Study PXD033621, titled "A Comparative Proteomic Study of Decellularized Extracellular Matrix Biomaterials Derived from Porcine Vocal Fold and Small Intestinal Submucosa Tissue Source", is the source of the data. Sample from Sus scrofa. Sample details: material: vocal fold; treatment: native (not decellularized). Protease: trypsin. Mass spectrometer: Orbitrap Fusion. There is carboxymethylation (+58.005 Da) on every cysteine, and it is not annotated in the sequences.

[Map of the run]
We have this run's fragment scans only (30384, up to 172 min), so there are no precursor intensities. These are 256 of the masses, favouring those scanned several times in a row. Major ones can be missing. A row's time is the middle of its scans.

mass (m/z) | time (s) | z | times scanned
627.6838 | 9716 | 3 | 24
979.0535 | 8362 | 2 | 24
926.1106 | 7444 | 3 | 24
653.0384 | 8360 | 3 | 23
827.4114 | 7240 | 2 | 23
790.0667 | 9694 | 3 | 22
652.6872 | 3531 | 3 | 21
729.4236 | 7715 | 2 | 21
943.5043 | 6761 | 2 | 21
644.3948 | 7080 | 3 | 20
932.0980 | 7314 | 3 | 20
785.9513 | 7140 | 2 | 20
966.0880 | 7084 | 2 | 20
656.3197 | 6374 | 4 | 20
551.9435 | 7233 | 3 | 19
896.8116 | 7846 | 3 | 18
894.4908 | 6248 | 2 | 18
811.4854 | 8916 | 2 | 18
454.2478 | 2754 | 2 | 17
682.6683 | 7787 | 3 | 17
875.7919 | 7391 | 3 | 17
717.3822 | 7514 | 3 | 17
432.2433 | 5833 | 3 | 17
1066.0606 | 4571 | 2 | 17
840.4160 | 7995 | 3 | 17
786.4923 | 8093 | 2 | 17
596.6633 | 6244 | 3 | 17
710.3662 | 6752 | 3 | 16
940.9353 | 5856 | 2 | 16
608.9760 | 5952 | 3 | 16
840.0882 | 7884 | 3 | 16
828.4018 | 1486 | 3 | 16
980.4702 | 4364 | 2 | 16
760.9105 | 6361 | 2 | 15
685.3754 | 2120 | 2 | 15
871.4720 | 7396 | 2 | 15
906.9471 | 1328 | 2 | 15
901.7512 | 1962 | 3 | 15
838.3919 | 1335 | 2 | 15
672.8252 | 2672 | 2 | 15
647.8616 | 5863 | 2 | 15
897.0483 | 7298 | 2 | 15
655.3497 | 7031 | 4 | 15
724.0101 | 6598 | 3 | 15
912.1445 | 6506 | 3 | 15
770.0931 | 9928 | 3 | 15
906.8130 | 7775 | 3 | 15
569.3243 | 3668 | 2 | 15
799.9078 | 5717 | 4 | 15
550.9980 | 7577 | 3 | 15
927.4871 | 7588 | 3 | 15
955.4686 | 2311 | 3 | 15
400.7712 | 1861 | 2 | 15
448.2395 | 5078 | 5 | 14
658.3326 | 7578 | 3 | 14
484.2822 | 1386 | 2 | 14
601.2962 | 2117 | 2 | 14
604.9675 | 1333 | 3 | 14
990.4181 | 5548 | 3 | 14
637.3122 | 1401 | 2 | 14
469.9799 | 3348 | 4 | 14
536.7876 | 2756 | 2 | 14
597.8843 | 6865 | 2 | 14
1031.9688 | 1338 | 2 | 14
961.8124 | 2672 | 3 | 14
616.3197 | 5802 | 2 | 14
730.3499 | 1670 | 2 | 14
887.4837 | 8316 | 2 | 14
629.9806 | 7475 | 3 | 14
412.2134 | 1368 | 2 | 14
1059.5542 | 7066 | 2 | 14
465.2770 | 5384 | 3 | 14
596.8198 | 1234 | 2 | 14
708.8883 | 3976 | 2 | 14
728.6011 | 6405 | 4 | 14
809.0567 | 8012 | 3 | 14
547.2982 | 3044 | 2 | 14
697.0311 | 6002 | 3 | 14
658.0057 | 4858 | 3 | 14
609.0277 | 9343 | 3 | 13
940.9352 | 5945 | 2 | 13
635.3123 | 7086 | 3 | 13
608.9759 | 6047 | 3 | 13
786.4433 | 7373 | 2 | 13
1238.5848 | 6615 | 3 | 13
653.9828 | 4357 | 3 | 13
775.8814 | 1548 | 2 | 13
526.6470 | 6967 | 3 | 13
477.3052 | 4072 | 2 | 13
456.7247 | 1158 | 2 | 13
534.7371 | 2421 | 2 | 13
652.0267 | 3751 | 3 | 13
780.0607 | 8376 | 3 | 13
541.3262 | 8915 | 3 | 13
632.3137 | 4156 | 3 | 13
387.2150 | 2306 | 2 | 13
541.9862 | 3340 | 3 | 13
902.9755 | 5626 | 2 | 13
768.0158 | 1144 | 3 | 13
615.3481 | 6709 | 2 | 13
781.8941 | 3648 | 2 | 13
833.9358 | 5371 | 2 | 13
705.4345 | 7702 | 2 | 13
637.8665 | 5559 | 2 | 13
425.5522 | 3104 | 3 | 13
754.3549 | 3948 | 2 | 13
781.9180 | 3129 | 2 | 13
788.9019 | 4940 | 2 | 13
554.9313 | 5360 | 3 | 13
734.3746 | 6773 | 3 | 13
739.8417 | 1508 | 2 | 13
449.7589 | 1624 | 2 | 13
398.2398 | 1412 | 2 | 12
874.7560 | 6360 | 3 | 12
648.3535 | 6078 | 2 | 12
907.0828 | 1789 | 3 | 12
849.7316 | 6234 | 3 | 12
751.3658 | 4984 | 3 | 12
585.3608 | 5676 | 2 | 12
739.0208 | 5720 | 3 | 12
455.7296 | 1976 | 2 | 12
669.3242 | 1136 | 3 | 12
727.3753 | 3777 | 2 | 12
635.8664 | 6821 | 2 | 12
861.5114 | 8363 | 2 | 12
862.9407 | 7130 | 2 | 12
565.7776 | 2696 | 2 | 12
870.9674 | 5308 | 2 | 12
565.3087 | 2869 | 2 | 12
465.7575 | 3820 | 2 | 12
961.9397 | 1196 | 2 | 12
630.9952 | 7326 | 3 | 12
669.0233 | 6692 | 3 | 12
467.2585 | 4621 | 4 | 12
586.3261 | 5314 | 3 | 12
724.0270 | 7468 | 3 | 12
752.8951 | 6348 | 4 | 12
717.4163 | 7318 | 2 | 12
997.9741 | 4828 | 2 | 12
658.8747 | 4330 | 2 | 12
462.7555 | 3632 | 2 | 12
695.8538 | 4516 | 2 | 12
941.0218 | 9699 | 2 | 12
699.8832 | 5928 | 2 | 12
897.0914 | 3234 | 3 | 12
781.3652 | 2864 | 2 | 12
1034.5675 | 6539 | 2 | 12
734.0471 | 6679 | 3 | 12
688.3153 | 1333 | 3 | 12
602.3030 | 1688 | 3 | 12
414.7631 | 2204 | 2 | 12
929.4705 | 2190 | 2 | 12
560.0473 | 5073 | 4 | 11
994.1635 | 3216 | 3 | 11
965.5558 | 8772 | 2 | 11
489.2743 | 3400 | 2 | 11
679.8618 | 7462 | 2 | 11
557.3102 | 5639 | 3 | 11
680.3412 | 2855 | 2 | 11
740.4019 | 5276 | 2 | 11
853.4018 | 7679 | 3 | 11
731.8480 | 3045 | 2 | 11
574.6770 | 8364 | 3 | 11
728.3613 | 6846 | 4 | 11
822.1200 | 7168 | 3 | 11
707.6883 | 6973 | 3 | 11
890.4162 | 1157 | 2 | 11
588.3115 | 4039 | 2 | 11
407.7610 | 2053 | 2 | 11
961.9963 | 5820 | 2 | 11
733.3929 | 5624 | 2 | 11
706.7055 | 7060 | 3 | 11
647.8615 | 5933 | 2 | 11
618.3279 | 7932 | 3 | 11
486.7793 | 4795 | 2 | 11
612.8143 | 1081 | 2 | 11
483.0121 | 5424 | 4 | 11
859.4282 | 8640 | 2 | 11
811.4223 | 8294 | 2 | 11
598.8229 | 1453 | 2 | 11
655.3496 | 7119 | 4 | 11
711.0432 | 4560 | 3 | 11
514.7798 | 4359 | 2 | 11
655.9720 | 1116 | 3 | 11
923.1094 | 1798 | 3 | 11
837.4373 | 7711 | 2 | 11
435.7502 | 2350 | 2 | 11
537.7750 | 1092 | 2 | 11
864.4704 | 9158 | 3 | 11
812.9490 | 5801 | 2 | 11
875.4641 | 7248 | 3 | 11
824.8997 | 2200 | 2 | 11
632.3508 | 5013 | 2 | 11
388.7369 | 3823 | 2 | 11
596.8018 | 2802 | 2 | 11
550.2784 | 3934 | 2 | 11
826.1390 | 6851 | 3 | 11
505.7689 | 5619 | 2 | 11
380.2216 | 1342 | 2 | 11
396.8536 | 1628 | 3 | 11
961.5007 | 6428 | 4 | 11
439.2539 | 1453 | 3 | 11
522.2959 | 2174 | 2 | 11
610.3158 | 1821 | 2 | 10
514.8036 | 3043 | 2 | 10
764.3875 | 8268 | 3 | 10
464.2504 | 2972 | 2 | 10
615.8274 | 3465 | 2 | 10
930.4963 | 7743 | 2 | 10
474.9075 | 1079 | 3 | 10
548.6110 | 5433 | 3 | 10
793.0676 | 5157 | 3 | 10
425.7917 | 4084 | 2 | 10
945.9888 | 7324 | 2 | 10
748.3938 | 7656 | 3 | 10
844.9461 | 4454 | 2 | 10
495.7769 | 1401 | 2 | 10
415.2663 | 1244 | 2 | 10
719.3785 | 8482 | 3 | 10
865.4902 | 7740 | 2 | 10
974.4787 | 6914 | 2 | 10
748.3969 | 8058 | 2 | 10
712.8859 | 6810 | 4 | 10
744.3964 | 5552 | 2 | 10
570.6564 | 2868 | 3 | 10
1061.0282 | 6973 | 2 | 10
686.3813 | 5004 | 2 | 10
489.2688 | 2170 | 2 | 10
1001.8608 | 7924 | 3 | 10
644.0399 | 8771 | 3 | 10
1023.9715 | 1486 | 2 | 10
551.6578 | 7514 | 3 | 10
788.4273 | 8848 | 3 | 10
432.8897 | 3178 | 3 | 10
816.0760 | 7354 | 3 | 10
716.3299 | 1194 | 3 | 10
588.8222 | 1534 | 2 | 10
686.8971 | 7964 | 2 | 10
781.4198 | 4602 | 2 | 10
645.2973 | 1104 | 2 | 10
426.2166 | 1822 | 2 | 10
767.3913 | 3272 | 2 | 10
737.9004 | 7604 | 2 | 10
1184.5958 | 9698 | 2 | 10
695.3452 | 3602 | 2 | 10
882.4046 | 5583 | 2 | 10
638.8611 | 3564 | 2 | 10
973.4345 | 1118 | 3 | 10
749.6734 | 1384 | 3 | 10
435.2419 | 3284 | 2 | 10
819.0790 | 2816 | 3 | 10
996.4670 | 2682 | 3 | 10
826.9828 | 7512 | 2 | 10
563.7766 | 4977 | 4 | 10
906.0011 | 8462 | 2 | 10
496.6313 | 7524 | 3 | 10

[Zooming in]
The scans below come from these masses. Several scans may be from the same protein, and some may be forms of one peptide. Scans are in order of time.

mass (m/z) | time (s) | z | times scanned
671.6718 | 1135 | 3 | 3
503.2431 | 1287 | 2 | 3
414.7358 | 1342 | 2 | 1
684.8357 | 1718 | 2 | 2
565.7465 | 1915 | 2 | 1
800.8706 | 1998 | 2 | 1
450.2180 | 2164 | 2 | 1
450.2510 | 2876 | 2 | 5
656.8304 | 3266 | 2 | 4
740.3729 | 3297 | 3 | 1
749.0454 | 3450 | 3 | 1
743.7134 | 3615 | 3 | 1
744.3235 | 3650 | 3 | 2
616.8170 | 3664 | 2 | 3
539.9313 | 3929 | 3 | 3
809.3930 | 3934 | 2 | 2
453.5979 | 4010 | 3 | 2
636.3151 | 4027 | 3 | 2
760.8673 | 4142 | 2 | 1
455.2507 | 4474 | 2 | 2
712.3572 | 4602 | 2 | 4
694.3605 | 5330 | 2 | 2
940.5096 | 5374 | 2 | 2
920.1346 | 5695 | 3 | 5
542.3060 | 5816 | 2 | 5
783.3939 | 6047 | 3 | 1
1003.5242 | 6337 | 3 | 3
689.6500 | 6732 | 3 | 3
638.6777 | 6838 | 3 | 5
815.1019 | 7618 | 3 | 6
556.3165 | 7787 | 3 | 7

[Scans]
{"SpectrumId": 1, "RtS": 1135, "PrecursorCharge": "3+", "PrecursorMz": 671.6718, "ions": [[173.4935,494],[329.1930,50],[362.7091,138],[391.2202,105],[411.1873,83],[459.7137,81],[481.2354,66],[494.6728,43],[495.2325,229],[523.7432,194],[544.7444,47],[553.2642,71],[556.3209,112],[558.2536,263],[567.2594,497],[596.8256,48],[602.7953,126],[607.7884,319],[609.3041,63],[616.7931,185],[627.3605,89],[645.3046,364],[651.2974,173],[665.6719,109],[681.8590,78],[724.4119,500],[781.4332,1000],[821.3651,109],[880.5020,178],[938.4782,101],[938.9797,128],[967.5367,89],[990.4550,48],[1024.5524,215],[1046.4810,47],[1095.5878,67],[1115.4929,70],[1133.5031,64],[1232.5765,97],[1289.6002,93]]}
Peak labels: none
Peptide matches: unassigned

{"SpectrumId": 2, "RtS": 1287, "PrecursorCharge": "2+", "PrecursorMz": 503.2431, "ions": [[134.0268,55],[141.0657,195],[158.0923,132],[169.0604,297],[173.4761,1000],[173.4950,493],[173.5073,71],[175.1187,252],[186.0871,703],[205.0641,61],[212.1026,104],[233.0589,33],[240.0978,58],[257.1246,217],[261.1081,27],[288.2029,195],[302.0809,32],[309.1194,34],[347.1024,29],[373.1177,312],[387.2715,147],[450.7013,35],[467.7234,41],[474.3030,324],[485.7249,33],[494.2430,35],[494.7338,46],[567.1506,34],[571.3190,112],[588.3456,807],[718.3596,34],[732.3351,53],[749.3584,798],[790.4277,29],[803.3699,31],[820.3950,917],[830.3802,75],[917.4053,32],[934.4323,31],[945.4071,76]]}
Peak labels: 175.1187 (y1 +R); 288.2029 (y2 +I); 387.2715 (y3 +V); 474.3030 (y4 +S); 588.3456 (y5 +N); 749.3584 (y6 +C); 820.3950 (y7 +A); 934.4323 (y8 +N); 467.7234 (y8++); 186.0871 (b2 +AN); 257.1246 (b3 +A); 571.3190 (y5-NH3); 732.3351 (y6-NH3); 803.3699 (y7-NH3); 917.4053 (y8-NH3); 169.0604 (b2-NH3); 240.0978 (b3-NH3); 158.0923 (a2); 494.7338 (prec-NH3++); 205.0641 (internal AC-CO); 233.0589 (internal AC); 347.1024 (internal NAC)
Peptide matches:
* ANACNSVIR (confidence 99%)
From: Calcium-transporting ATPase (ATP2A1, A0A8D1AY45)

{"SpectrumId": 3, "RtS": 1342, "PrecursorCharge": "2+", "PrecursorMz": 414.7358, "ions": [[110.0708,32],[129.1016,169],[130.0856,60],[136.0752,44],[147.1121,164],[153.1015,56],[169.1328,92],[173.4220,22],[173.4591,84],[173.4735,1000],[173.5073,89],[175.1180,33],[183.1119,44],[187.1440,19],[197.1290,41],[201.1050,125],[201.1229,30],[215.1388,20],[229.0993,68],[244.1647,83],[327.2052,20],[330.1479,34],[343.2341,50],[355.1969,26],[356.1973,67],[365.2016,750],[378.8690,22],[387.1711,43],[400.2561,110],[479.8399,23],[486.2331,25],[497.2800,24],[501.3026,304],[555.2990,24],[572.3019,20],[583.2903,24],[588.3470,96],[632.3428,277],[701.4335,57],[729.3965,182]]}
Peak labels: 147.1121 (y1 +K); 343.2341 (y3 +PV); 400.2561 (y4 +G); 501.3026 (y5 +T); 632.3428 (y6 +M); 729.3965 (y7 +P); 365.2016 (y7++); 197.1290 (b2 +VP); 486.2331 (b5 +MTG); 583.2903 (b6 +P); 129.1016 (y1-H2O); 130.0856 (y1-NH3); 356.1973 (y7-H2O++); 169.1328 (a2); 555.2990 (a6); 201.1050 (internal PM-CO); 229.0993 (internal PM); 330.1479 (internal PMT); 355.1969 (internal TGPV); 387.1711 (internal PMTG)
Peptide matches:
* VPMTGPVK (confidence 98%)
From: Calcium-transporting ATPase (ATP2A1, A0A8D1AY45)

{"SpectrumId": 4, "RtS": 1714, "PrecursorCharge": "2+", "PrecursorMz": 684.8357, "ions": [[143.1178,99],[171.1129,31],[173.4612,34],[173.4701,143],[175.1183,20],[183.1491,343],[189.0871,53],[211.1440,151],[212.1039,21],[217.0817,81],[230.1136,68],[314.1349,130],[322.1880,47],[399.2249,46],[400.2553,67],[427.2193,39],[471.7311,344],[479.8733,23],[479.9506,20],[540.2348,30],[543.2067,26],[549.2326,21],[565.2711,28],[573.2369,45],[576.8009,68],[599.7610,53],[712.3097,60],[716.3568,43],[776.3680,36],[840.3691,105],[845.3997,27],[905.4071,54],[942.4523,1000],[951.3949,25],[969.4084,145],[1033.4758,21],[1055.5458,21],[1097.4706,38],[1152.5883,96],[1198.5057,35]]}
Peak labels: 400.2553 (y4); 716.3568 (y7 +SND); 845.3997 (y8 +E); 942.4523 (y9 +P); 471.7311 (y9++); 1055.5458 (y10 +I); 1152.5883 (y11 +P); 576.8009 (y11++); 217.0817 (b2 +SE); 314.1349 (b3 +P); 427.2193 (b4 +I); 969.4084 (b9); 189.0871 (a2); 399.2249 (a4); 183.1491 (internal PI-CO); 211.1440 (internal PI); 543.2067 (internal PESND)
Peptide matches:
* SEPIPESNDGPVK (confidence 99%)
From: Protein disulfide-isomerase (grp-58, E1CAJ5)
Likely also present: GITQEQM(+15.99)NEFR [z=2] - 171.1129 (b2); 175.1183 (y1); 322.1880 (y2); 565.2711 (y4); 712.3097 (y5); 840.3691 (y6); 1097.4706 (y8)

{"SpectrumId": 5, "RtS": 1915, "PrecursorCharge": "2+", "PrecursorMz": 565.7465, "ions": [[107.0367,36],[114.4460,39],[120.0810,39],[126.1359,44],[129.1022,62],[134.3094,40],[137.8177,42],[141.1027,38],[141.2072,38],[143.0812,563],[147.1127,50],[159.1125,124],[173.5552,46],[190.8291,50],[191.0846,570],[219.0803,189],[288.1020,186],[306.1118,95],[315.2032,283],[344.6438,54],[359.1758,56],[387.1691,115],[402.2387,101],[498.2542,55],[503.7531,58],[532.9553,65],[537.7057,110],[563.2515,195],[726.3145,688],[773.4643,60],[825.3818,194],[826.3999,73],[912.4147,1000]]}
Peak labels: 147.1127 (y1 +K); 315.2032 (y3 +PA); 402.2387 (y4 +S); 563.2515 (y5 +C); 726.3145 (y6 +Y); 825.3818 (y7 +V); 912.4147 (y8 +S); 219.0803 (b2 +SM); 306.1118 (b3 +S); 129.1022 (y1-H2O); 288.1020 (b3-H2O); 387.1691 (b4-H2O); 191.0846 (a2)
Peptide matches:
* SMSVYCSPAK (confidence 99%)
From: Calcium-transporting ATPase (ATP2A1, A0A8D1AY45)

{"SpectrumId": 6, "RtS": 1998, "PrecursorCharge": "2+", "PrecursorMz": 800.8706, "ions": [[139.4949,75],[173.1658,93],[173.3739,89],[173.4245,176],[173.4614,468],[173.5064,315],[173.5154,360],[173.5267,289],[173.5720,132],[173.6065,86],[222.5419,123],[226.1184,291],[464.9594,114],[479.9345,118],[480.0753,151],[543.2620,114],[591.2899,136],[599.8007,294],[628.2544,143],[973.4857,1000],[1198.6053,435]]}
Peak labels: 973.4857 (y9); 1198.6053 (y11 +PQ); 599.8007 (y11++); 628.2544 (b6); 591.2899 (y11-NH3++); 226.1184 (internal PQ)
Peptide matches:
* EASDPQPEEVDGSLK (confidence 60%)
From: F-actin-capping protein subunit alpha-1 (CAPZA1, A0PFK5), if the peptide is right

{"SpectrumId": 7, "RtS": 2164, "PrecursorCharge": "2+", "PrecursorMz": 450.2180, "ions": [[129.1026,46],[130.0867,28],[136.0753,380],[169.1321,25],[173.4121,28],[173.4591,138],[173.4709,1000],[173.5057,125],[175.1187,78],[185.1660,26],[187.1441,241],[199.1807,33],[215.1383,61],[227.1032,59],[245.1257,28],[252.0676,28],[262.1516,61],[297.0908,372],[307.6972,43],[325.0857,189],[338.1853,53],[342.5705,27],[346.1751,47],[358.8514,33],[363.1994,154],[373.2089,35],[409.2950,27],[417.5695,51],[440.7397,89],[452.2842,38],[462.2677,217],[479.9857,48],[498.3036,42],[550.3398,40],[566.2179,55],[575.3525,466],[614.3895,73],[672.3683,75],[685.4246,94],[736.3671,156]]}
Peak labels: 175.1187 (y1 +R); 262.1516 (y2 +S); 363.1994 (y3 +T); 462.2677 (y4 +V); 575.3525 (y5 +L); 736.3671 (y6 +C); 325.0857 (b2 +YC); 245.1257 (y2-NH3); 346.1751 (y3-NH3); 297.0908 (a2); 136.0753 (immonium Y)
Peptide matches:
* YCLVTSR (confidence 99%)
From: Tripartite motif-containing protein 72 (MG53, A0A1W6R2B4)

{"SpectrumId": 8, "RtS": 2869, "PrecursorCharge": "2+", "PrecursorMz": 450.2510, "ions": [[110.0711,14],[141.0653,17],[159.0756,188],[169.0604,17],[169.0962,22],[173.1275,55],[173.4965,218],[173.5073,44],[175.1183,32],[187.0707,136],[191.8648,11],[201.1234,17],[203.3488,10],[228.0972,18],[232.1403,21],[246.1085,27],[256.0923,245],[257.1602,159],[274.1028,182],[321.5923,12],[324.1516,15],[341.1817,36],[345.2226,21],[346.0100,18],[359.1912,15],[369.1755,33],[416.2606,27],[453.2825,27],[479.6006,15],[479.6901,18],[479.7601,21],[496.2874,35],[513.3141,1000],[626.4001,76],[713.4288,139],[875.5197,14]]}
Peak labels: 175.1183 (y1 +R); 232.1403 (y2 +G); 345.2226 (y3 +L); 416.2606 (y4 +A); 513.3141 (y5 +P); 257.1602 (y5++); 626.4001 (y6 +L); 713.4288 (y7 +S); 187.0707 (b2 +DA); 274.1028 (b3 +S); 496.2874 (y5-NH3); 169.0604 (b2-H2O); 256.0923 (b3-H2O); 369.1755 (b4-H2O); 159.0756 (a2); 246.1085 (a3); 169.0962 (internal PA); 173.1275 (internal SL-CO); 201.1234 (internal SL)
Peptide matches:
* DASLPALGR (confidence 99%)
From: Trifunctional enzyme subunit alpha, mitochondrial (HADHA, Q29554)

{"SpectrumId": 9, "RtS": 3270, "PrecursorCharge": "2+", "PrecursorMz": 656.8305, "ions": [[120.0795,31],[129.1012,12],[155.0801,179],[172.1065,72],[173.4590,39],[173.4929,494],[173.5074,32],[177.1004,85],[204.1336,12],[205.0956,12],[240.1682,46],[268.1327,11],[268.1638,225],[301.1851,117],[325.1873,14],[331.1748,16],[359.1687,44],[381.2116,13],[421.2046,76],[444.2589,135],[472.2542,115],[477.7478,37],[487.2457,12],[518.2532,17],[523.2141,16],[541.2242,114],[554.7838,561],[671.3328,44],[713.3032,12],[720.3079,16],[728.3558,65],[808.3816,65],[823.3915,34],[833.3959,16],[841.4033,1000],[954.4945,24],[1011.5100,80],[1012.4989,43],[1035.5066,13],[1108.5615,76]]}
Peak labels: none
Peptide matches: not identified

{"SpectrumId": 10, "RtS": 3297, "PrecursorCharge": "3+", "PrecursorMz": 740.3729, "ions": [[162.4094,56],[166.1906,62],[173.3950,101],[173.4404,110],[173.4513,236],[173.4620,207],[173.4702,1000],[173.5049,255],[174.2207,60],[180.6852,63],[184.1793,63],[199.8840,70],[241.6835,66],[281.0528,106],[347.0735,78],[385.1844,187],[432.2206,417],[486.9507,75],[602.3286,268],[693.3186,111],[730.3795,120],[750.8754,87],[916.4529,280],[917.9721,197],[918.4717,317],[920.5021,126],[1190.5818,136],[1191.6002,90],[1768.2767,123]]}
Peak labels: 432.2206 (y4); 602.3286 (y6 +GI); 916.4529 (y9 +GEQ); 917.9721 (y19++); 385.1844 (b5); 1190.5818 (b14); 918.4717 (y19++ M+1)
Peptide matches:
* GAQGAP(+15.99)GPTGPP(+15.99)GLIGEQGIP(+15.99)GSR (confidence 30%)
From: a variant or close relative of Collagen alpha-3(VI) chain (COL6A3, A0A8D1N6W3), if the peptide is right

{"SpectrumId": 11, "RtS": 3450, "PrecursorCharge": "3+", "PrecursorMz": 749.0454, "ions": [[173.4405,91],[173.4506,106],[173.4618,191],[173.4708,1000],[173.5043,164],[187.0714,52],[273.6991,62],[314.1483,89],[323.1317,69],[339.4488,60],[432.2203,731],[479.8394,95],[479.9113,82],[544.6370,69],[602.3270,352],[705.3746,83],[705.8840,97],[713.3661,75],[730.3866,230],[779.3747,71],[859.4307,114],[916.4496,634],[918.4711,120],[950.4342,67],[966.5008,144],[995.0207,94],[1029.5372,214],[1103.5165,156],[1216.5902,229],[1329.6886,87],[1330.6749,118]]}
Peak labels: 432.2203 (y4); 602.3270 (y6 +GI); 730.3866 (y7 +Q); 859.4307 (y8 +E); 916.4496 (y9 +G); 1029.5372 (y10 +I); 705.3746 (y14++); 966.5008 (y20++); 995.0207 (y21++ +G); 314.1483 (b4); 779.3747 (b9); 1103.5165 (b13); 1216.5902 (b14 +L); 1329.6886 (b15 +I); 713.3661 (y7-NH3); 187.0714 (internal GE)
Peptide matches:
* GAQGPP(+15.99)GPTGPP(+15.99)GLIGEQGIP(+15.99)GSR (confidence 30%)
From: Collagen alpha-3(VI) chain (COL6A3, A0A8D1N6W3), if the peptide is right

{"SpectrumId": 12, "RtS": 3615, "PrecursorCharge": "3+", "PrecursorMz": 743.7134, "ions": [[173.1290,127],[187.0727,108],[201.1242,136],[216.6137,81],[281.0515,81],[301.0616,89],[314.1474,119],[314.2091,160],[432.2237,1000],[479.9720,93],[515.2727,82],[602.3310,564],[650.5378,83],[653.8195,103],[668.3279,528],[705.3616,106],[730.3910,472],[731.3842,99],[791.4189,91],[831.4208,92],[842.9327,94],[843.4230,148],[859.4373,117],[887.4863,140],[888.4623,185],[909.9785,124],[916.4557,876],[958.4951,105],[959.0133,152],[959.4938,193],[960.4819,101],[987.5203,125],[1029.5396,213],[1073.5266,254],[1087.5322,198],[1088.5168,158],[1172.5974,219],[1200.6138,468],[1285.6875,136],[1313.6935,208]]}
Peak labels: 432.2237 (y4); 216.6137 (y4++); 602.3310 (y6 +GI); 730.3910 (y7 +Q); 859.4373 (y8 +E); 916.4557 (y9 +G); 1029.5396 (y10 +I); 515.2727 (y10++); 909.9785 (y19++); 958.4951 (y20++ +P); 314.1474 (b4); 1087.5322 (b13); 1200.6138 (b14 +L); 1313.6935 (b15 +I); 187.0727 (internal GE)
Peptide matches:
* GAQGPP(+15.99)GPTGPPGLIGEQGIP(+15.99)GSR (confidence 20%)
* GAQGPPGPTGPP(+15.99)GLIGEQGIP(+15.99)GSR (confidence 20%)
The peaks do not settle the modification site.
From: Collagen alpha-3(VI) chain (COL6A3, A0A8D1N6W3), if the peptide is right

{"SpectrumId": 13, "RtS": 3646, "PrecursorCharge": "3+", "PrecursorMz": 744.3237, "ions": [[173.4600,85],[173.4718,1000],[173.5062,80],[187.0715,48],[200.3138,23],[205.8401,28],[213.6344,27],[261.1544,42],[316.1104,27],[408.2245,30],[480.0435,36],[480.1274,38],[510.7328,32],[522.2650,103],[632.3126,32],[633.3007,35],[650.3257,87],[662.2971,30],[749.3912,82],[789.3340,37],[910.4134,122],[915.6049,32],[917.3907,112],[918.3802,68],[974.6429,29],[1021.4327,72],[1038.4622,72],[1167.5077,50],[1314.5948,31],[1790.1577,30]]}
Peak labels: 261.1544 (y2 +NK); 408.2245 (y3 +F); 522.2650 (y4 +N); 650.3257 (y5 +Q); 749.3912 (y6 +V); 910.4134 (y7 +C); 1038.4622 (y8 +Q); 1167.5077 (y9 +E); 1314.5948 (y10 +F); 187.0715 (b2 +AD); 316.1104 (b3 +E); 789.3340 (b7); 917.3907 (b8 +Q); 633.3007 (y5-NH3); 1021.4327 (y8-NH3)
Peptide matches:
* ADETKDEQFEQCVQNFNK (confidence 99%)
From: Myc box-dependent-interacting protein 1 isoform X10 (A0A480SLK3)

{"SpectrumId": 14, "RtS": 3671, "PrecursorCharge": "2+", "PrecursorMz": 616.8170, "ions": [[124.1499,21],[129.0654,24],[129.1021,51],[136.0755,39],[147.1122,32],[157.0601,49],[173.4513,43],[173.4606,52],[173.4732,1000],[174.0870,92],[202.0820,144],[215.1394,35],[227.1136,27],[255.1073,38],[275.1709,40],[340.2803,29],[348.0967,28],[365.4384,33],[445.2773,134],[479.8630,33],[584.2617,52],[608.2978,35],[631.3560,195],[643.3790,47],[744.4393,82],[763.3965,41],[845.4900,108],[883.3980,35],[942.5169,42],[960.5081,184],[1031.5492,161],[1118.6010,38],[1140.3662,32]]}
Peak labels: 147.1122 (y1 +K); 275.1709 (y2 +Q); 445.2773 (y4 +GI); 631.3560 (y5 +W); 744.4393 (y6 +L); 845.4900 (y7 +T); 960.5081 (y8 +D); 1031.5492 (y9 +A); 202.0820 (b2 +NS); 129.1021 (y1-H2O); 255.1073 (b3-H2O); 584.2617 (b6-H2O); 174.0870 (a2); 608.2978 (prec-NH3++); 215.1394 (internal TL)
Peptide matches:
* NSADTLWGIQK (confidence 99%)
From: Ceruloplasmin (I3VKE6)

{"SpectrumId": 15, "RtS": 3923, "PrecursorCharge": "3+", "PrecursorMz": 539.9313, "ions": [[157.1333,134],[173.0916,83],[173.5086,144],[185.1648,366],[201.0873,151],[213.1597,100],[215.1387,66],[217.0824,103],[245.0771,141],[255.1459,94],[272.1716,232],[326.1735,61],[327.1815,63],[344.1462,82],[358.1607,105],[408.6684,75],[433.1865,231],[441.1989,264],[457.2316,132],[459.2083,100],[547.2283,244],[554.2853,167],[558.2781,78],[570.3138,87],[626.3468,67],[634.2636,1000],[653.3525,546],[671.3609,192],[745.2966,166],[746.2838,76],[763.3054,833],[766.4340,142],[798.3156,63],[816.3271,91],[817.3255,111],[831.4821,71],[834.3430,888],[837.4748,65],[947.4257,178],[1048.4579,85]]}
Peak labels: 272.1716 (y2 +PR); 433.1865 (y3 +C); 547.2283 (y4 +N); 634.2636 (y5 +S); 763.3054 (y6 +E); 834.3430 (y7 +A); 947.4257 (y8 +I); 213.1597 (b2 +IV); 457.2316 (b4 +DE); 570.3138 (b5 +L); 671.3609 (b6 +T); 255.1459 (y2-NH3); 745.2966 (y6-H2O); 746.2838 (y6-NH3); 816.3271 (y7-H2O); 408.6684 (y7-H2O++); 653.3525 (b6-H2O); 766.4340 (b7-H2O); 837.4748 (b8-H2O); 185.1648 (a2); 173.0916 (internal AE-CO); 201.0873 (internal AE); 215.1387 (internal LT); 217.0824 (internal ES); 245.0771 (internal DE); 344.1462 (internal VDE); 358.1607 (internal DEL); 459.2083 (internal DELT)
Peptide matches:
* IVDELTIAESNCPR (confidence 99%)
From: Collagen alpha-3(VI) chain (COL6A3, A0A8D1N6W3)

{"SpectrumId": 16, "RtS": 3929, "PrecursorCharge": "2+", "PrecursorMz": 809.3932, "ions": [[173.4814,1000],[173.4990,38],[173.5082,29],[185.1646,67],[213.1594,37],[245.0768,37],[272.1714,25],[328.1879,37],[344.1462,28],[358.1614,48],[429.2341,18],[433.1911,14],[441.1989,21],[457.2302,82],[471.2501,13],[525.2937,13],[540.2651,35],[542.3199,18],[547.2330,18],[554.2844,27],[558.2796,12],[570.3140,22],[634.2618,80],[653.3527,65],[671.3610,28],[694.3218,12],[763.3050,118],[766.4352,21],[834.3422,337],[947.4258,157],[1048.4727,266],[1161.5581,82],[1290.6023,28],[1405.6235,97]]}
Same neutral mass as scan 15, in a different charge state and at about the same time. The peaks in common include that scan's b6, y2, y3, y4, y5, y6, y7 and y8.
Peak labels: 272.1714 (y2 +PR); 433.1911 (y3 +C); 547.2330 (y4 +N); 634.2618 (y5 +S); 763.3050 (y6 +E); 834.3422 (y7 +A); 947.4258 (y8 +I); 1048.4727 (y9 +T); 1161.5581 (y10 +L); 1290.6023 (y11 +E); 1405.6235 (y12 +D); 213.1594 (b2 +IV); 328.1879 (b3 +D); 457.2302 (b4 +E); 570.3140 (b5 +L); 671.3610 (b6 +T); 653.3527 (b6-H2O); 766.4352 (b7-H2O); 185.1646 (a2); 429.2341 (a4); 542.3199 (a5); 245.0768 (internal DE); 344.1462 (internal VDE); 358.1614 (internal DEL)
Peptide matches:
* IVDELTIAESNCPR (confidence 99%)
From: Collagen alpha-3(VI) chain (COL6A3, A0A8D1N6W3)

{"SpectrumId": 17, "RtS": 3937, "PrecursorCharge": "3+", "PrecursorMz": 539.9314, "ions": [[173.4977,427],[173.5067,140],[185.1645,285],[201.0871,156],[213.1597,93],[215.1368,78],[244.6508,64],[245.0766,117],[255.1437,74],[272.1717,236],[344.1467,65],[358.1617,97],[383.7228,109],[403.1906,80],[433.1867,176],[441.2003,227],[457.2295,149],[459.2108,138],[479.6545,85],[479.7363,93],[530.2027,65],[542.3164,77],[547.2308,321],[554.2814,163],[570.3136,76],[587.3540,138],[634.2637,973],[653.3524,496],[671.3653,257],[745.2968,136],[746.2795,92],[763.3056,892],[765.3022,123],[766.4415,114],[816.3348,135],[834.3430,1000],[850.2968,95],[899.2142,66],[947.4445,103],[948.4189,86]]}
Same precursor as scan 15 and at about the same time. The peaks in common include scan 15's b5, b6, y2, y3, y4, y5, y6 and y7.
Peak labels: 272.1717 (y2 +PR); 433.1867 (y3 +C); 547.2308 (y4 +N); 634.2637 (y5 +S); 763.3056 (y6 +E); 834.3430 (y7 +A); 213.1597 (b2 +IV); 457.2295 (b4 +DE); 570.3136 (b5 +L); 671.3653 (b6 +T); 255.1437 (y2-NH3); 530.2027 (y4-NH3); 745.2968 (y6-H2O); 746.2795 (y6-NH3); 816.3348 (y7-H2O); 653.3524 (b6-H2O); 766.4415 (b7-H2O); 185.1645 (a2); 542.3164 (a5); 201.0871 (internal AE); 245.0766 (internal DE); 344.1467 (internal VDE); 358.1617 (internal DEL); 459.2108 (internal DELT)
Peptide matches:
* IVDELTIAESNCPR (confidence 99%)
From: Collagen alpha-3(VI) chain (COL6A3, A0A8D1N6W3)

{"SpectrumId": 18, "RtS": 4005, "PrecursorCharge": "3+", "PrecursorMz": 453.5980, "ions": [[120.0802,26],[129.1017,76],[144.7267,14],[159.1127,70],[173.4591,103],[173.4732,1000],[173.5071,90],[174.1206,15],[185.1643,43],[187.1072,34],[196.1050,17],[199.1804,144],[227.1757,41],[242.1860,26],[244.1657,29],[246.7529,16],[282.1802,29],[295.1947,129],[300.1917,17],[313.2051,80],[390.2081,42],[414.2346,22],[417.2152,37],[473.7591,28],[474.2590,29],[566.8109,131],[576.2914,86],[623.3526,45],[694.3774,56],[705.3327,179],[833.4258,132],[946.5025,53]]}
Peak labels: 390.2081 (y4); 576.2914 (y5 +W); 705.3327 (y6 +E); 833.4258 (y7 +K); 417.2152 (y7++); 946.5025 (y8 +I); 473.7591 (y8++); 566.8109 (y10++ +SV); 623.3526 (y11++ +L); 227.1757 (b2 +IL); 199.1804 (a2); 282.1802 (internal LSV-H2O); 300.1917 (internal LSV); 474.2590 (y8++ M+1)
Peptide matches:
* ILSVIKEWGTGR (confidence 99%)
From: Calcium-transporting ATPase (ATP2A1, A0A8D1AY45)

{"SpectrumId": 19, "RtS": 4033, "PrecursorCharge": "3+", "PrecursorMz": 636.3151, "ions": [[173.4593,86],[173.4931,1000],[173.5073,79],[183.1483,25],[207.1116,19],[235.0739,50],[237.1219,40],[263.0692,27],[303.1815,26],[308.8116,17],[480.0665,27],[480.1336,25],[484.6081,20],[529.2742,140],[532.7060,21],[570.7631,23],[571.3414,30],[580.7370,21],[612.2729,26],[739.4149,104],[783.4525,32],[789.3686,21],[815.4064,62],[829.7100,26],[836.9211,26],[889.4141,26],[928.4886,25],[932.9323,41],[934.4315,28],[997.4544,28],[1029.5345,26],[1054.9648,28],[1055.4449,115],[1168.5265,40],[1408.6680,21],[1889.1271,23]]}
Peak labels: 303.1815 (y2 +QR); 529.2742 (y4 +PE); 739.4149 (y6 +PL); 836.9211 (y14++); 1055.4449 (b9); 1168.5265 (b10 +L); 207.1116 (a2)
Peptide matches:
* AYTGREFDDLPLPEQR (confidence 90%)
From: Calcium-transporting ATPase (ATP2A1, A0A8D1AY45)

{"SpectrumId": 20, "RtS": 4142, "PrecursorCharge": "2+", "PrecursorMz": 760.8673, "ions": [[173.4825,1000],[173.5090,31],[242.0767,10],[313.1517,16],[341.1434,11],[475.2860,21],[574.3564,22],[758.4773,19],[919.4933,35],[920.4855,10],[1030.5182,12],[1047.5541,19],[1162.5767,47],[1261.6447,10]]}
Peak labels: 475.2860 (y4); 574.3564 (y5 +V); 758.4773 (y7 +AL); 919.4933 (y8 +C); 1047.5541 (y9 +Q); 1162.5767 (y10 +D); 1261.6447 (y11 +V); 1030.5182 (y9-NH3); 242.0767 (b3-H2O); 341.1434 (b4-H2O)
Peptide matches:
* GDSVDQCALVQSIK (confidence 99%)
From: Collagen alpha-3(VI) chain (COL6A3, A0A8D1N6W3)

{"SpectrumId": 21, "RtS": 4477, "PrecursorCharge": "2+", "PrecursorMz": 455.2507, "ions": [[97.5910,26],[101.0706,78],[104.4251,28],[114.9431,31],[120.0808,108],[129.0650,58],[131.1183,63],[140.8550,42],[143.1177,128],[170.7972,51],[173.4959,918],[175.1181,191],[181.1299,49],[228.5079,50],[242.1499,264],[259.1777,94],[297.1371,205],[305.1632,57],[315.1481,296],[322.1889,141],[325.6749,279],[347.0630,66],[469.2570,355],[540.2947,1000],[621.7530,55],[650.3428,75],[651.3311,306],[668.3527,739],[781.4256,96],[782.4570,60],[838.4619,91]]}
Peak labels: 175.1181 (y1 +R); 322.1889 (y2 +F); 469.2570 (y3 +F); 540.2947 (y4 +A); 668.3527 (y5 +Q); 781.4256 (y6 +L); 838.4619 (y7 +G); 129.0650 (b2 +AG); 242.1499 (b3 +L); 305.1632 (y2-NH3); 651.3311 (y5-NH3); 101.0706 (a2); 120.0808 (immonium F)
Peptide matches:
* AGLQAFFR (confidence 99%)
From: Ceruloplasmin (I3VKE6)

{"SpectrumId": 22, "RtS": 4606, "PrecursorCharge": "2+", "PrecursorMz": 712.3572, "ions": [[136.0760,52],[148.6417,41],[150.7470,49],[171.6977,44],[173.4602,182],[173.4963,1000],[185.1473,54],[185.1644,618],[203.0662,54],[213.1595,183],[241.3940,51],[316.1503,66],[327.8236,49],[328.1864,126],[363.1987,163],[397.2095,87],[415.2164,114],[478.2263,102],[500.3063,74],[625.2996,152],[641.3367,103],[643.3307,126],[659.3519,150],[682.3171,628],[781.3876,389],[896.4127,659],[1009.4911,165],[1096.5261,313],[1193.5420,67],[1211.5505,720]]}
Peak labels: 363.1987 (y3 +TSR); 478.2263 (y4 +D); 625.2996 (y5 +F); 682.3171 (y6 +G); 781.3876 (y7 +V); 896.4127 (y8 +D); 1009.4911 (y9 +L); 1096.5261 (y10 +S); 1211.5505 (y11 +D); 213.1595 (b2 +LV); 328.1864 (b3 +D); 415.2164 (b4 +S); 643.3307 (b6 +LD); 1193.5420 (y11-H2O); 397.2095 (b4-H2O); 185.1644 (a2); 203.0662 (internal DS); 316.1503 (internal DSL)
Peptide matches:
* LVDSLDVGFDTSR (confidence 99%)
From: Collagen alpha-3(VI) chain (COL6A3, A0A8D1N6W3)

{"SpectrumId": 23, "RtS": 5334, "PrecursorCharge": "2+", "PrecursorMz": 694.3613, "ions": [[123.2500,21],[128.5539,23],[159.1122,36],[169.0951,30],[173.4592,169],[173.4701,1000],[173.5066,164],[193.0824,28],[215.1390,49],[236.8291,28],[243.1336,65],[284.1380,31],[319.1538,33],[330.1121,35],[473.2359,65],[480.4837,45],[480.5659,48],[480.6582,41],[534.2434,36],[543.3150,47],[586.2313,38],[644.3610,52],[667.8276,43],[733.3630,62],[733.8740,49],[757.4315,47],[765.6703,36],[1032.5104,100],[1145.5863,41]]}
Peak labels: 543.3150 (y5); 644.3610 (y6 +T); 1032.5104 (y9 +CNL); 1145.5863 (y10 +I); 243.1336 (b2 +LE); 215.1390 (a2)
Peptide matches:
* LEICNLTPDALK (confidence 90%)
From: Calpain-1 catalytic subunit (CAPN1, P35750)

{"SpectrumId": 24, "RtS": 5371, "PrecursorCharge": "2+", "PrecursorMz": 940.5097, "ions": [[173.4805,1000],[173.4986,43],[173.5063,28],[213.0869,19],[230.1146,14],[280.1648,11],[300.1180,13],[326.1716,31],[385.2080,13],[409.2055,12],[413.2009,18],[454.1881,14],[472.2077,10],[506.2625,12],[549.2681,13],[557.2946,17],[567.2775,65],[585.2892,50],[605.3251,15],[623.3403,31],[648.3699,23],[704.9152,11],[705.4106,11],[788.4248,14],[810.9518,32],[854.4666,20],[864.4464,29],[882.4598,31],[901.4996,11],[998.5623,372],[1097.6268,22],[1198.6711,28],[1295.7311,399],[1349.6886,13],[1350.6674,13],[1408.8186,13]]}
Peak labels: 788.4248 (y8); 901.4996 (y9 +L); 998.5623 (y10 +P); 1097.6268 (y11 +V); 1198.6711 (y12 +T); 1295.7311 (y13 +P); 648.3699 (y13++); 1408.8186 (y14 +L); 704.9152 (y14++); 810.9518 (y16++ +PD); 854.4666 (y17++ +S); 472.2077 (b5); 585.2892 (b6 +L); 882.4598 (b9 +PTV); 454.1881 (b5-H2O); 567.2775 (b6-H2O); 864.4464 (b9-H2O); 557.2946 (a6); 213.0869 (internal PD); 300.1180 (internal SPD); 326.1716 (internal PDL); 413.2009 (internal SPDL); 623.3403 (internal PDLPTV); 705.4106 (y14++ M+1)
Peptide matches:
* TASPDLPTVPLGSAVEAVR (confidence 99%)
From: MICOS complex subunit MIC60 (A0A8D0PL91)

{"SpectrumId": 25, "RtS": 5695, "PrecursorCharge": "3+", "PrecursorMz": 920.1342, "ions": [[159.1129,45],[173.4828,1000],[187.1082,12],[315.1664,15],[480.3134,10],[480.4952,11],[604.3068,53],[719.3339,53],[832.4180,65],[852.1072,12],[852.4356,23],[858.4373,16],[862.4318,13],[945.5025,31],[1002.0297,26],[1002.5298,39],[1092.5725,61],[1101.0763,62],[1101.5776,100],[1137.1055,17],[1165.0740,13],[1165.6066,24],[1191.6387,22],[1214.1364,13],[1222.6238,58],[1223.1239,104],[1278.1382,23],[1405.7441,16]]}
Peak labels: 604.3068 (y6); 719.3339 (y7 +D); 832.4180 (y8 +I); 945.5025 (y9 +L); 1092.5725 (y10 +F); 1191.6387 (y11 +V); 1405.7441 (y13 +DV); 1002.0297 (y19++); 1101.0763 (y21++ +PT); 1222.6238 (y24++ +N(+0.98)GA); 187.1082 (b2 +SV); 315.1664 (b3 +Q); 1278.1382 (y25-NH3++); 159.1129 (a2); 1002.5298 (y19++ M+1); 1101.5776 (y21++ M+1); 1223.1239 (y24++ M+1)
Peptide matches:
* SVQN(+0.98)GAPTPVSGEKDVVFLIDGSEGVR (confidence 40%)
From: Collagen alpha-3(VI) chain (COL6A3, A0A8D1N6W3), if the peptide is right

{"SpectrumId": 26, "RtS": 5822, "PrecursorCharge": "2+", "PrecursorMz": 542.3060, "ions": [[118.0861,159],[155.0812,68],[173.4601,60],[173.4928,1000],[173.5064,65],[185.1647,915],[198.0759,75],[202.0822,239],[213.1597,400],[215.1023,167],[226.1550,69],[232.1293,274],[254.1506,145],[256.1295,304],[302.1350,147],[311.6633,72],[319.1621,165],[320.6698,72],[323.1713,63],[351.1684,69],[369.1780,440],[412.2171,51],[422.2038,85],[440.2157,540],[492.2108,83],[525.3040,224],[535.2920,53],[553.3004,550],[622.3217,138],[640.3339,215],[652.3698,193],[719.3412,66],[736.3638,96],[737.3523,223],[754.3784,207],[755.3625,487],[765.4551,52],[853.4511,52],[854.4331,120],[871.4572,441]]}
Peak labels: 118.0861 (y1 +V); 232.1293 (y2 +N); 319.1621 (y3 +S); 871.4572 (y9); 213.1597 (b2 +VL); 652.3698 (b7); 765.4551 (b8 +L); 215.1023 (y2-NH3); 302.1350 (y3-NH3); 853.4511 (y9-H2O); 854.4331 (y9-NH3); 185.1647 (a2); 254.1506 (internal PGV); 369.1780 (internal PGVD); 440.2157 (internal PGVDA); 553.3004 (internal PGVDAL)
Peptide matches:
* VLPGVDALSNV (confidence 99%)
From: Phosphoglycerate kinase 1 (PGK1, Q7SIB7)

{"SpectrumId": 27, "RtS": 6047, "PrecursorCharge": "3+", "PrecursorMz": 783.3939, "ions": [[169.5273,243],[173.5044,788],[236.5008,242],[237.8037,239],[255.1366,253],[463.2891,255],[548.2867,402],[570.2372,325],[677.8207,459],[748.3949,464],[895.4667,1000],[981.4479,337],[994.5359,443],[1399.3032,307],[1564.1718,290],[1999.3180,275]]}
Peak labels: 548.2867 (y4); 748.3949 (y6 +TV); 895.4667 (y7 +F); 994.5359 (y8 +V); 677.8207 (b12++)
Peptide matches:
* AELQHIATNDNFVFTVPEFR (confidence 60%)
From: Collagen alpha-3(VI) chain (COL6A3, A0A8D1N6W3), if the peptide is right

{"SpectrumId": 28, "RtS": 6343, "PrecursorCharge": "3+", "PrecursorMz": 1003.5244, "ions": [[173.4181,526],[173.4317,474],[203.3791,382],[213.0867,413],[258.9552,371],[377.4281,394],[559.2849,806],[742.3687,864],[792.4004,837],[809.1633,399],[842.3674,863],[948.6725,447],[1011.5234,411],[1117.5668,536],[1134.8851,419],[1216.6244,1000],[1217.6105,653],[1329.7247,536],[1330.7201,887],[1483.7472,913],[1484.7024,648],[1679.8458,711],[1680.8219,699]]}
Peak labels: 842.3674 (y9); 1483.7472 (y15); 742.3687 (y15++); 1679.8458 (y17 +PV); 792.4004 (b8); 1117.5668 (b11 +PDL); 559.2849 (b11++); 1216.6244 (b12 +V); 1329.7247 (b13 +L); 213.0867 (internal PD)
Peptide matches:
* HIADLAGNPDLVLPVPAFNVIN(+0.98)GGSHAGNK (confidence 30%)
* HIADLAGNPDLVLPVPAFNVINGGSHAGN(+0.98)K (confidence 15%)
The peaks do not settle the modification site.
From: Beta-enolase (ENO3, Q1KYT0), if the peptide is right

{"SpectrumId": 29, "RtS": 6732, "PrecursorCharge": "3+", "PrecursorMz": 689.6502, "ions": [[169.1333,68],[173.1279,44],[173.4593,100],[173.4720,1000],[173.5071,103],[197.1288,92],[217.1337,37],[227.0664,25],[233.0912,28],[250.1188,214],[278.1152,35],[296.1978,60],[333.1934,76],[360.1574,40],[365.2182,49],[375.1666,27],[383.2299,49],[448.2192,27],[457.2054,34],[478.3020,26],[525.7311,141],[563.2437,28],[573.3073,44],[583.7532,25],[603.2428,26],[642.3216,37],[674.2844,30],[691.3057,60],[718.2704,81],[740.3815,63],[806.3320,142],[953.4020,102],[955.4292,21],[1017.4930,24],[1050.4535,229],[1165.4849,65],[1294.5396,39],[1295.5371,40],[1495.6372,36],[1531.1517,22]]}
Peak labels: 333.1934 (y2 +WK); 448.2192 (y3 +D); 563.2437 (y4 +D); 691.3057 (y5 +Q); 806.3320 (y6 +D); 953.4020 (y7 +F); 1050.4535 (y8 +P); 525.7311 (y8++); 1165.4849 (y9 +D); 1294.5396 (y10 +E); 278.1152 (b2 +NY); 375.1666 (b3 +P); 573.3073 (b5 +VV); 1017.4930 (b9); 674.2844 (y5-NH3); 457.2054 (b4-NH3); 642.3216 (b6-H2O); 250.1188 (a2); 296.1978 (internal PVV); 360.1574 (internal DPF); 383.2299 (internal PVVS); 603.2428 (internal PFDQD); 718.2704 (internal PFDQDD); 1295.5371 (y10 M+1)
Peptide matches:
* NYPVVSIEDPFDQDDWK (confidence 99%)
From: Beta-enolase (ENO3, Q1KYT0)

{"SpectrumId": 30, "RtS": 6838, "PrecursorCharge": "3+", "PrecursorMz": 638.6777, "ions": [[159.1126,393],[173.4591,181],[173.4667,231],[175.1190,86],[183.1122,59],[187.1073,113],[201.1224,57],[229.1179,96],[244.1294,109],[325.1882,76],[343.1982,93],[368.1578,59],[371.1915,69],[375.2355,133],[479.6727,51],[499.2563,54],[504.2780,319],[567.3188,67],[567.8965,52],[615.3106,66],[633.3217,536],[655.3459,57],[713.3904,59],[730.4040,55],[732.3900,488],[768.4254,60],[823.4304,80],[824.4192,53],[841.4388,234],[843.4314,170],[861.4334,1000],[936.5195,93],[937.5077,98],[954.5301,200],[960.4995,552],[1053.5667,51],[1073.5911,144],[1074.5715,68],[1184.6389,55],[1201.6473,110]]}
Peak labels: 175.1190 (y1 +R); 375.2355 (y3 +TV); 504.2780 (y4 +E); 633.3217 (y5 +E); 732.3900 (y6 +V); 861.4334 (y7 +E); 960.4995 (y8 +V); 1073.5911 (y9 +L); 1201.6473 (y10 +Q); 187.1073 (b2 +SV); 244.1294 (b3 +G); 343.1982 (b4 +V); 713.3904 (b7 +LEQ); 841.4388 (b8 +Q); 954.5301 (b9 +L); 615.3106 (y5-H2O); 325.1882 (b4-H2O); 567.3188 (b6-H2O); 823.4304 (b8-H2O); 824.4192 (b8-NH3); 936.5195 (b9-H2O); 937.5077 (b9-NH3); 159.1126 (a2); 183.1122 (internal TV-H2O); 201.1224 (internal TV); 229.1179 (internal VE); 371.1915 (internal LEQ)
Peptide matches:
* SVGVLEQQLVEVEETVR (confidence 99%)
From: Tripartite motif-containing protein 72 (MG53, A0A1W6R2B4)

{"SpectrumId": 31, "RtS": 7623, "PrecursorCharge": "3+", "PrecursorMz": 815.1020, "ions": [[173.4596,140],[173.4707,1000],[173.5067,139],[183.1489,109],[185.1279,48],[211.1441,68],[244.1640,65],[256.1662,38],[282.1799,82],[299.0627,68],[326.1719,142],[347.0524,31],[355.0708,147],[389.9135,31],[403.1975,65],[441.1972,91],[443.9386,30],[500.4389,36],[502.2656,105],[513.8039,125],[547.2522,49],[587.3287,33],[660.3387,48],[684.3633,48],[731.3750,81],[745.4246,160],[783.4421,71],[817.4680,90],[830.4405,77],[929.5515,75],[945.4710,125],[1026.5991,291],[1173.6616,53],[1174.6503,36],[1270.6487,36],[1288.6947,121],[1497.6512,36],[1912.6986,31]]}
Peak labels: 244.1640 (y2 +PK); 745.4246 (y7); 929.5515 (y9 +IA); 1026.5991 (y10 +P); 513.8039 (y10++); 1173.6616 (y11 +F); 587.3287 (y11++); 1288.6947 (y12 +D); 185.1279 (b2 +IA); 256.1662 (b3 +A); 660.3387 (b7); 731.3750 (b8 +A); 830.4405 (b9 +V); 945.4710 (b10 +D); 1270.6487 (b13 +PID); 282.1799 (internal PIA); 326.1719 (internal DPI); 403.1975 (internal APAY); 441.1972 (internal DPID); 502.2656 (internal PAYAV)
Peptide matches:
* IAAFADAAVDPIDFPIAPAYAVPK (confidence 99%)
From: Acetyl-CoA acetyltransferase, mitochondrial (ACAT1, A0A4X1UUQ1)

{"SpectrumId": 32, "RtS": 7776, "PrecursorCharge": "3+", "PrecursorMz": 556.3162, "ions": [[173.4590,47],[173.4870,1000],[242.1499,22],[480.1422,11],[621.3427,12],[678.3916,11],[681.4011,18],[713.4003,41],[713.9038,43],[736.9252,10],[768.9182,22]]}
Peak labels: 621.3427 (y10++); 713.4003 (y12++ +AL); 242.1499 (b2 +LQ); 681.4011 (y12-CH4SO++); 768.9182 (y13-NH3++); 713.9038 (y12++ M+1)
Peptide matches:
* LQALDLAHWLM(+15.99)VLK (confidence 60%)
From: Calcium-transporting ATPase (ATP2A1, A0A8D1AY45), if the peptide is right

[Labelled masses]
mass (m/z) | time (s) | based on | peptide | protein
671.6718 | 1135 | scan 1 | not assigned | -
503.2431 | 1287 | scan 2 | ANACNSVIR | ATP2A1
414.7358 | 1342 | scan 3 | VPMTGPVK | ATP2A1
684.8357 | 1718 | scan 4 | SEPIPESNDGPVK | grp-58
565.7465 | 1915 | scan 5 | SMSVYCSPAK | ATP2A1
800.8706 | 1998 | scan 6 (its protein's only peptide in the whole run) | EASDPQPEEVDGSLK (uncertain) | CAPZA1, if the peptide is right (rests on one peptide)
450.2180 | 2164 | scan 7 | YCLVTSR | MG53
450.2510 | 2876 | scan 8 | DASLPALGR | HADHA
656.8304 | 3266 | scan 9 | not assigned | -
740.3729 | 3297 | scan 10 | GAQGAP(+15.99)GPTGPP(+15.99)GLIGEQGIP(+15.99)GSR (only a guess) | a variant or close relative of COL6A3, if the peptide is right
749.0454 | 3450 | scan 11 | GAQGPP(+15.99)GPTGPP(+15.99)GLIGEQGIP(+15.99)GSR (only a guess) | COL6A3, if the peptide is right
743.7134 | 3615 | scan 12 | GAQGPP(+15.99)GPTGPPGLIGEQGIP(+15.99)GSR (only a guess) | COL6A3, if the peptide is right
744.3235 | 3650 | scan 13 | ADETKDEQFEQCVQNFNK | Myc box-dependent-interacting protein 1 isoform X10 (A0A480SLK3)
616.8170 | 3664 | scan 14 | NSADTLWGIQK | Ceruloplasmin (I3VKE6)
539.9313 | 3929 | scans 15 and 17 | IVDELTIAESNCPR | COL6A3
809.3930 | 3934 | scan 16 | IVDELTIAESNCPR | COL6A3
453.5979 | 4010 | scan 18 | ILSVIKEWGTGR | ATP2A1
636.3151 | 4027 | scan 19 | AYTGREFDDLPLPEQR | ATP2A1
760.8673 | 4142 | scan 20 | GDSVDQCALVQSIK | COL6A3
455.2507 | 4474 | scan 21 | AGLQAFFR | Ceruloplasmin (I3VKE6)
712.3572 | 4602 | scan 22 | LVDSLDVGFDTSR | COL6A3
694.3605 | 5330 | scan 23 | LEICNLTPDALK | CAPN1
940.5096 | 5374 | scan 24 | TASPDLPTVPLGSAVEAVR | MICOS complex subunit MIC60 (A0A8D0PL91)
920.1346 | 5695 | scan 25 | SVQN(+0.98)GAPTPVSGEKDVVFLIDGSEGVR (only a guess) | COL6A3, if the peptide is right
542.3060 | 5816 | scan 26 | VLPGVDALSNV | PGK1
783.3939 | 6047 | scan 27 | AELQHIATNDNFVFTVPEFR (uncertain) | COL6A3, if the peptide is right
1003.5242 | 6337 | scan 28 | HIADLAGNPDLVLPVPAFNVIN(+0.98)GGSHAGNK (only a guess) | ENO3, if the peptide is right
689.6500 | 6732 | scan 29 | NYPVVSIEDPFDQDDWK | ENO3
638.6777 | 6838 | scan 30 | SVGVLEQQLVEVEETVR | MG53
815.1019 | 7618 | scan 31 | IAAFADAAVDPIDFPIAPAYAVPK | ACAT1
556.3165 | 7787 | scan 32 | LQALDLAHWLM(+15.99)VLK (uncertain) | ATP2A1, if the peptide is right

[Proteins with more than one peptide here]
- Scans 2, 3, 5, 18 and 19: 5 peptides of Calcium-transporting ATPase (ATP2A1, A0A8D1AY45). These scans cover residues 468-476, 493-502, 534-541, 544-555 and 651-666 of its 1078 residues. Scan 32 may belong here too.
- Scans 7 and 30: 2 peptides of Tripartite motif-containing protein 72 (MG53, A0A1W6R2B4). These scans cover residues 150-166 and 241-247 of its 478 residues.
- Scans 14 and 21: 2 peptides of Ceruloplasmin (I3VKE6). These scans cover residues 346-353 and 1085-1095 of its 1100 residues.
- Scans 15, 16, 17, 20 and 22: 3 peptides of Collagen alpha-3(VI) chain (COL6A3, A0A8D1N6W3). These scans cover residues 1051-1063, 2164-2177 and 2221-2234 of its 2917 residues. Scans 10, 11, 12, 25 and 27 may belong here too.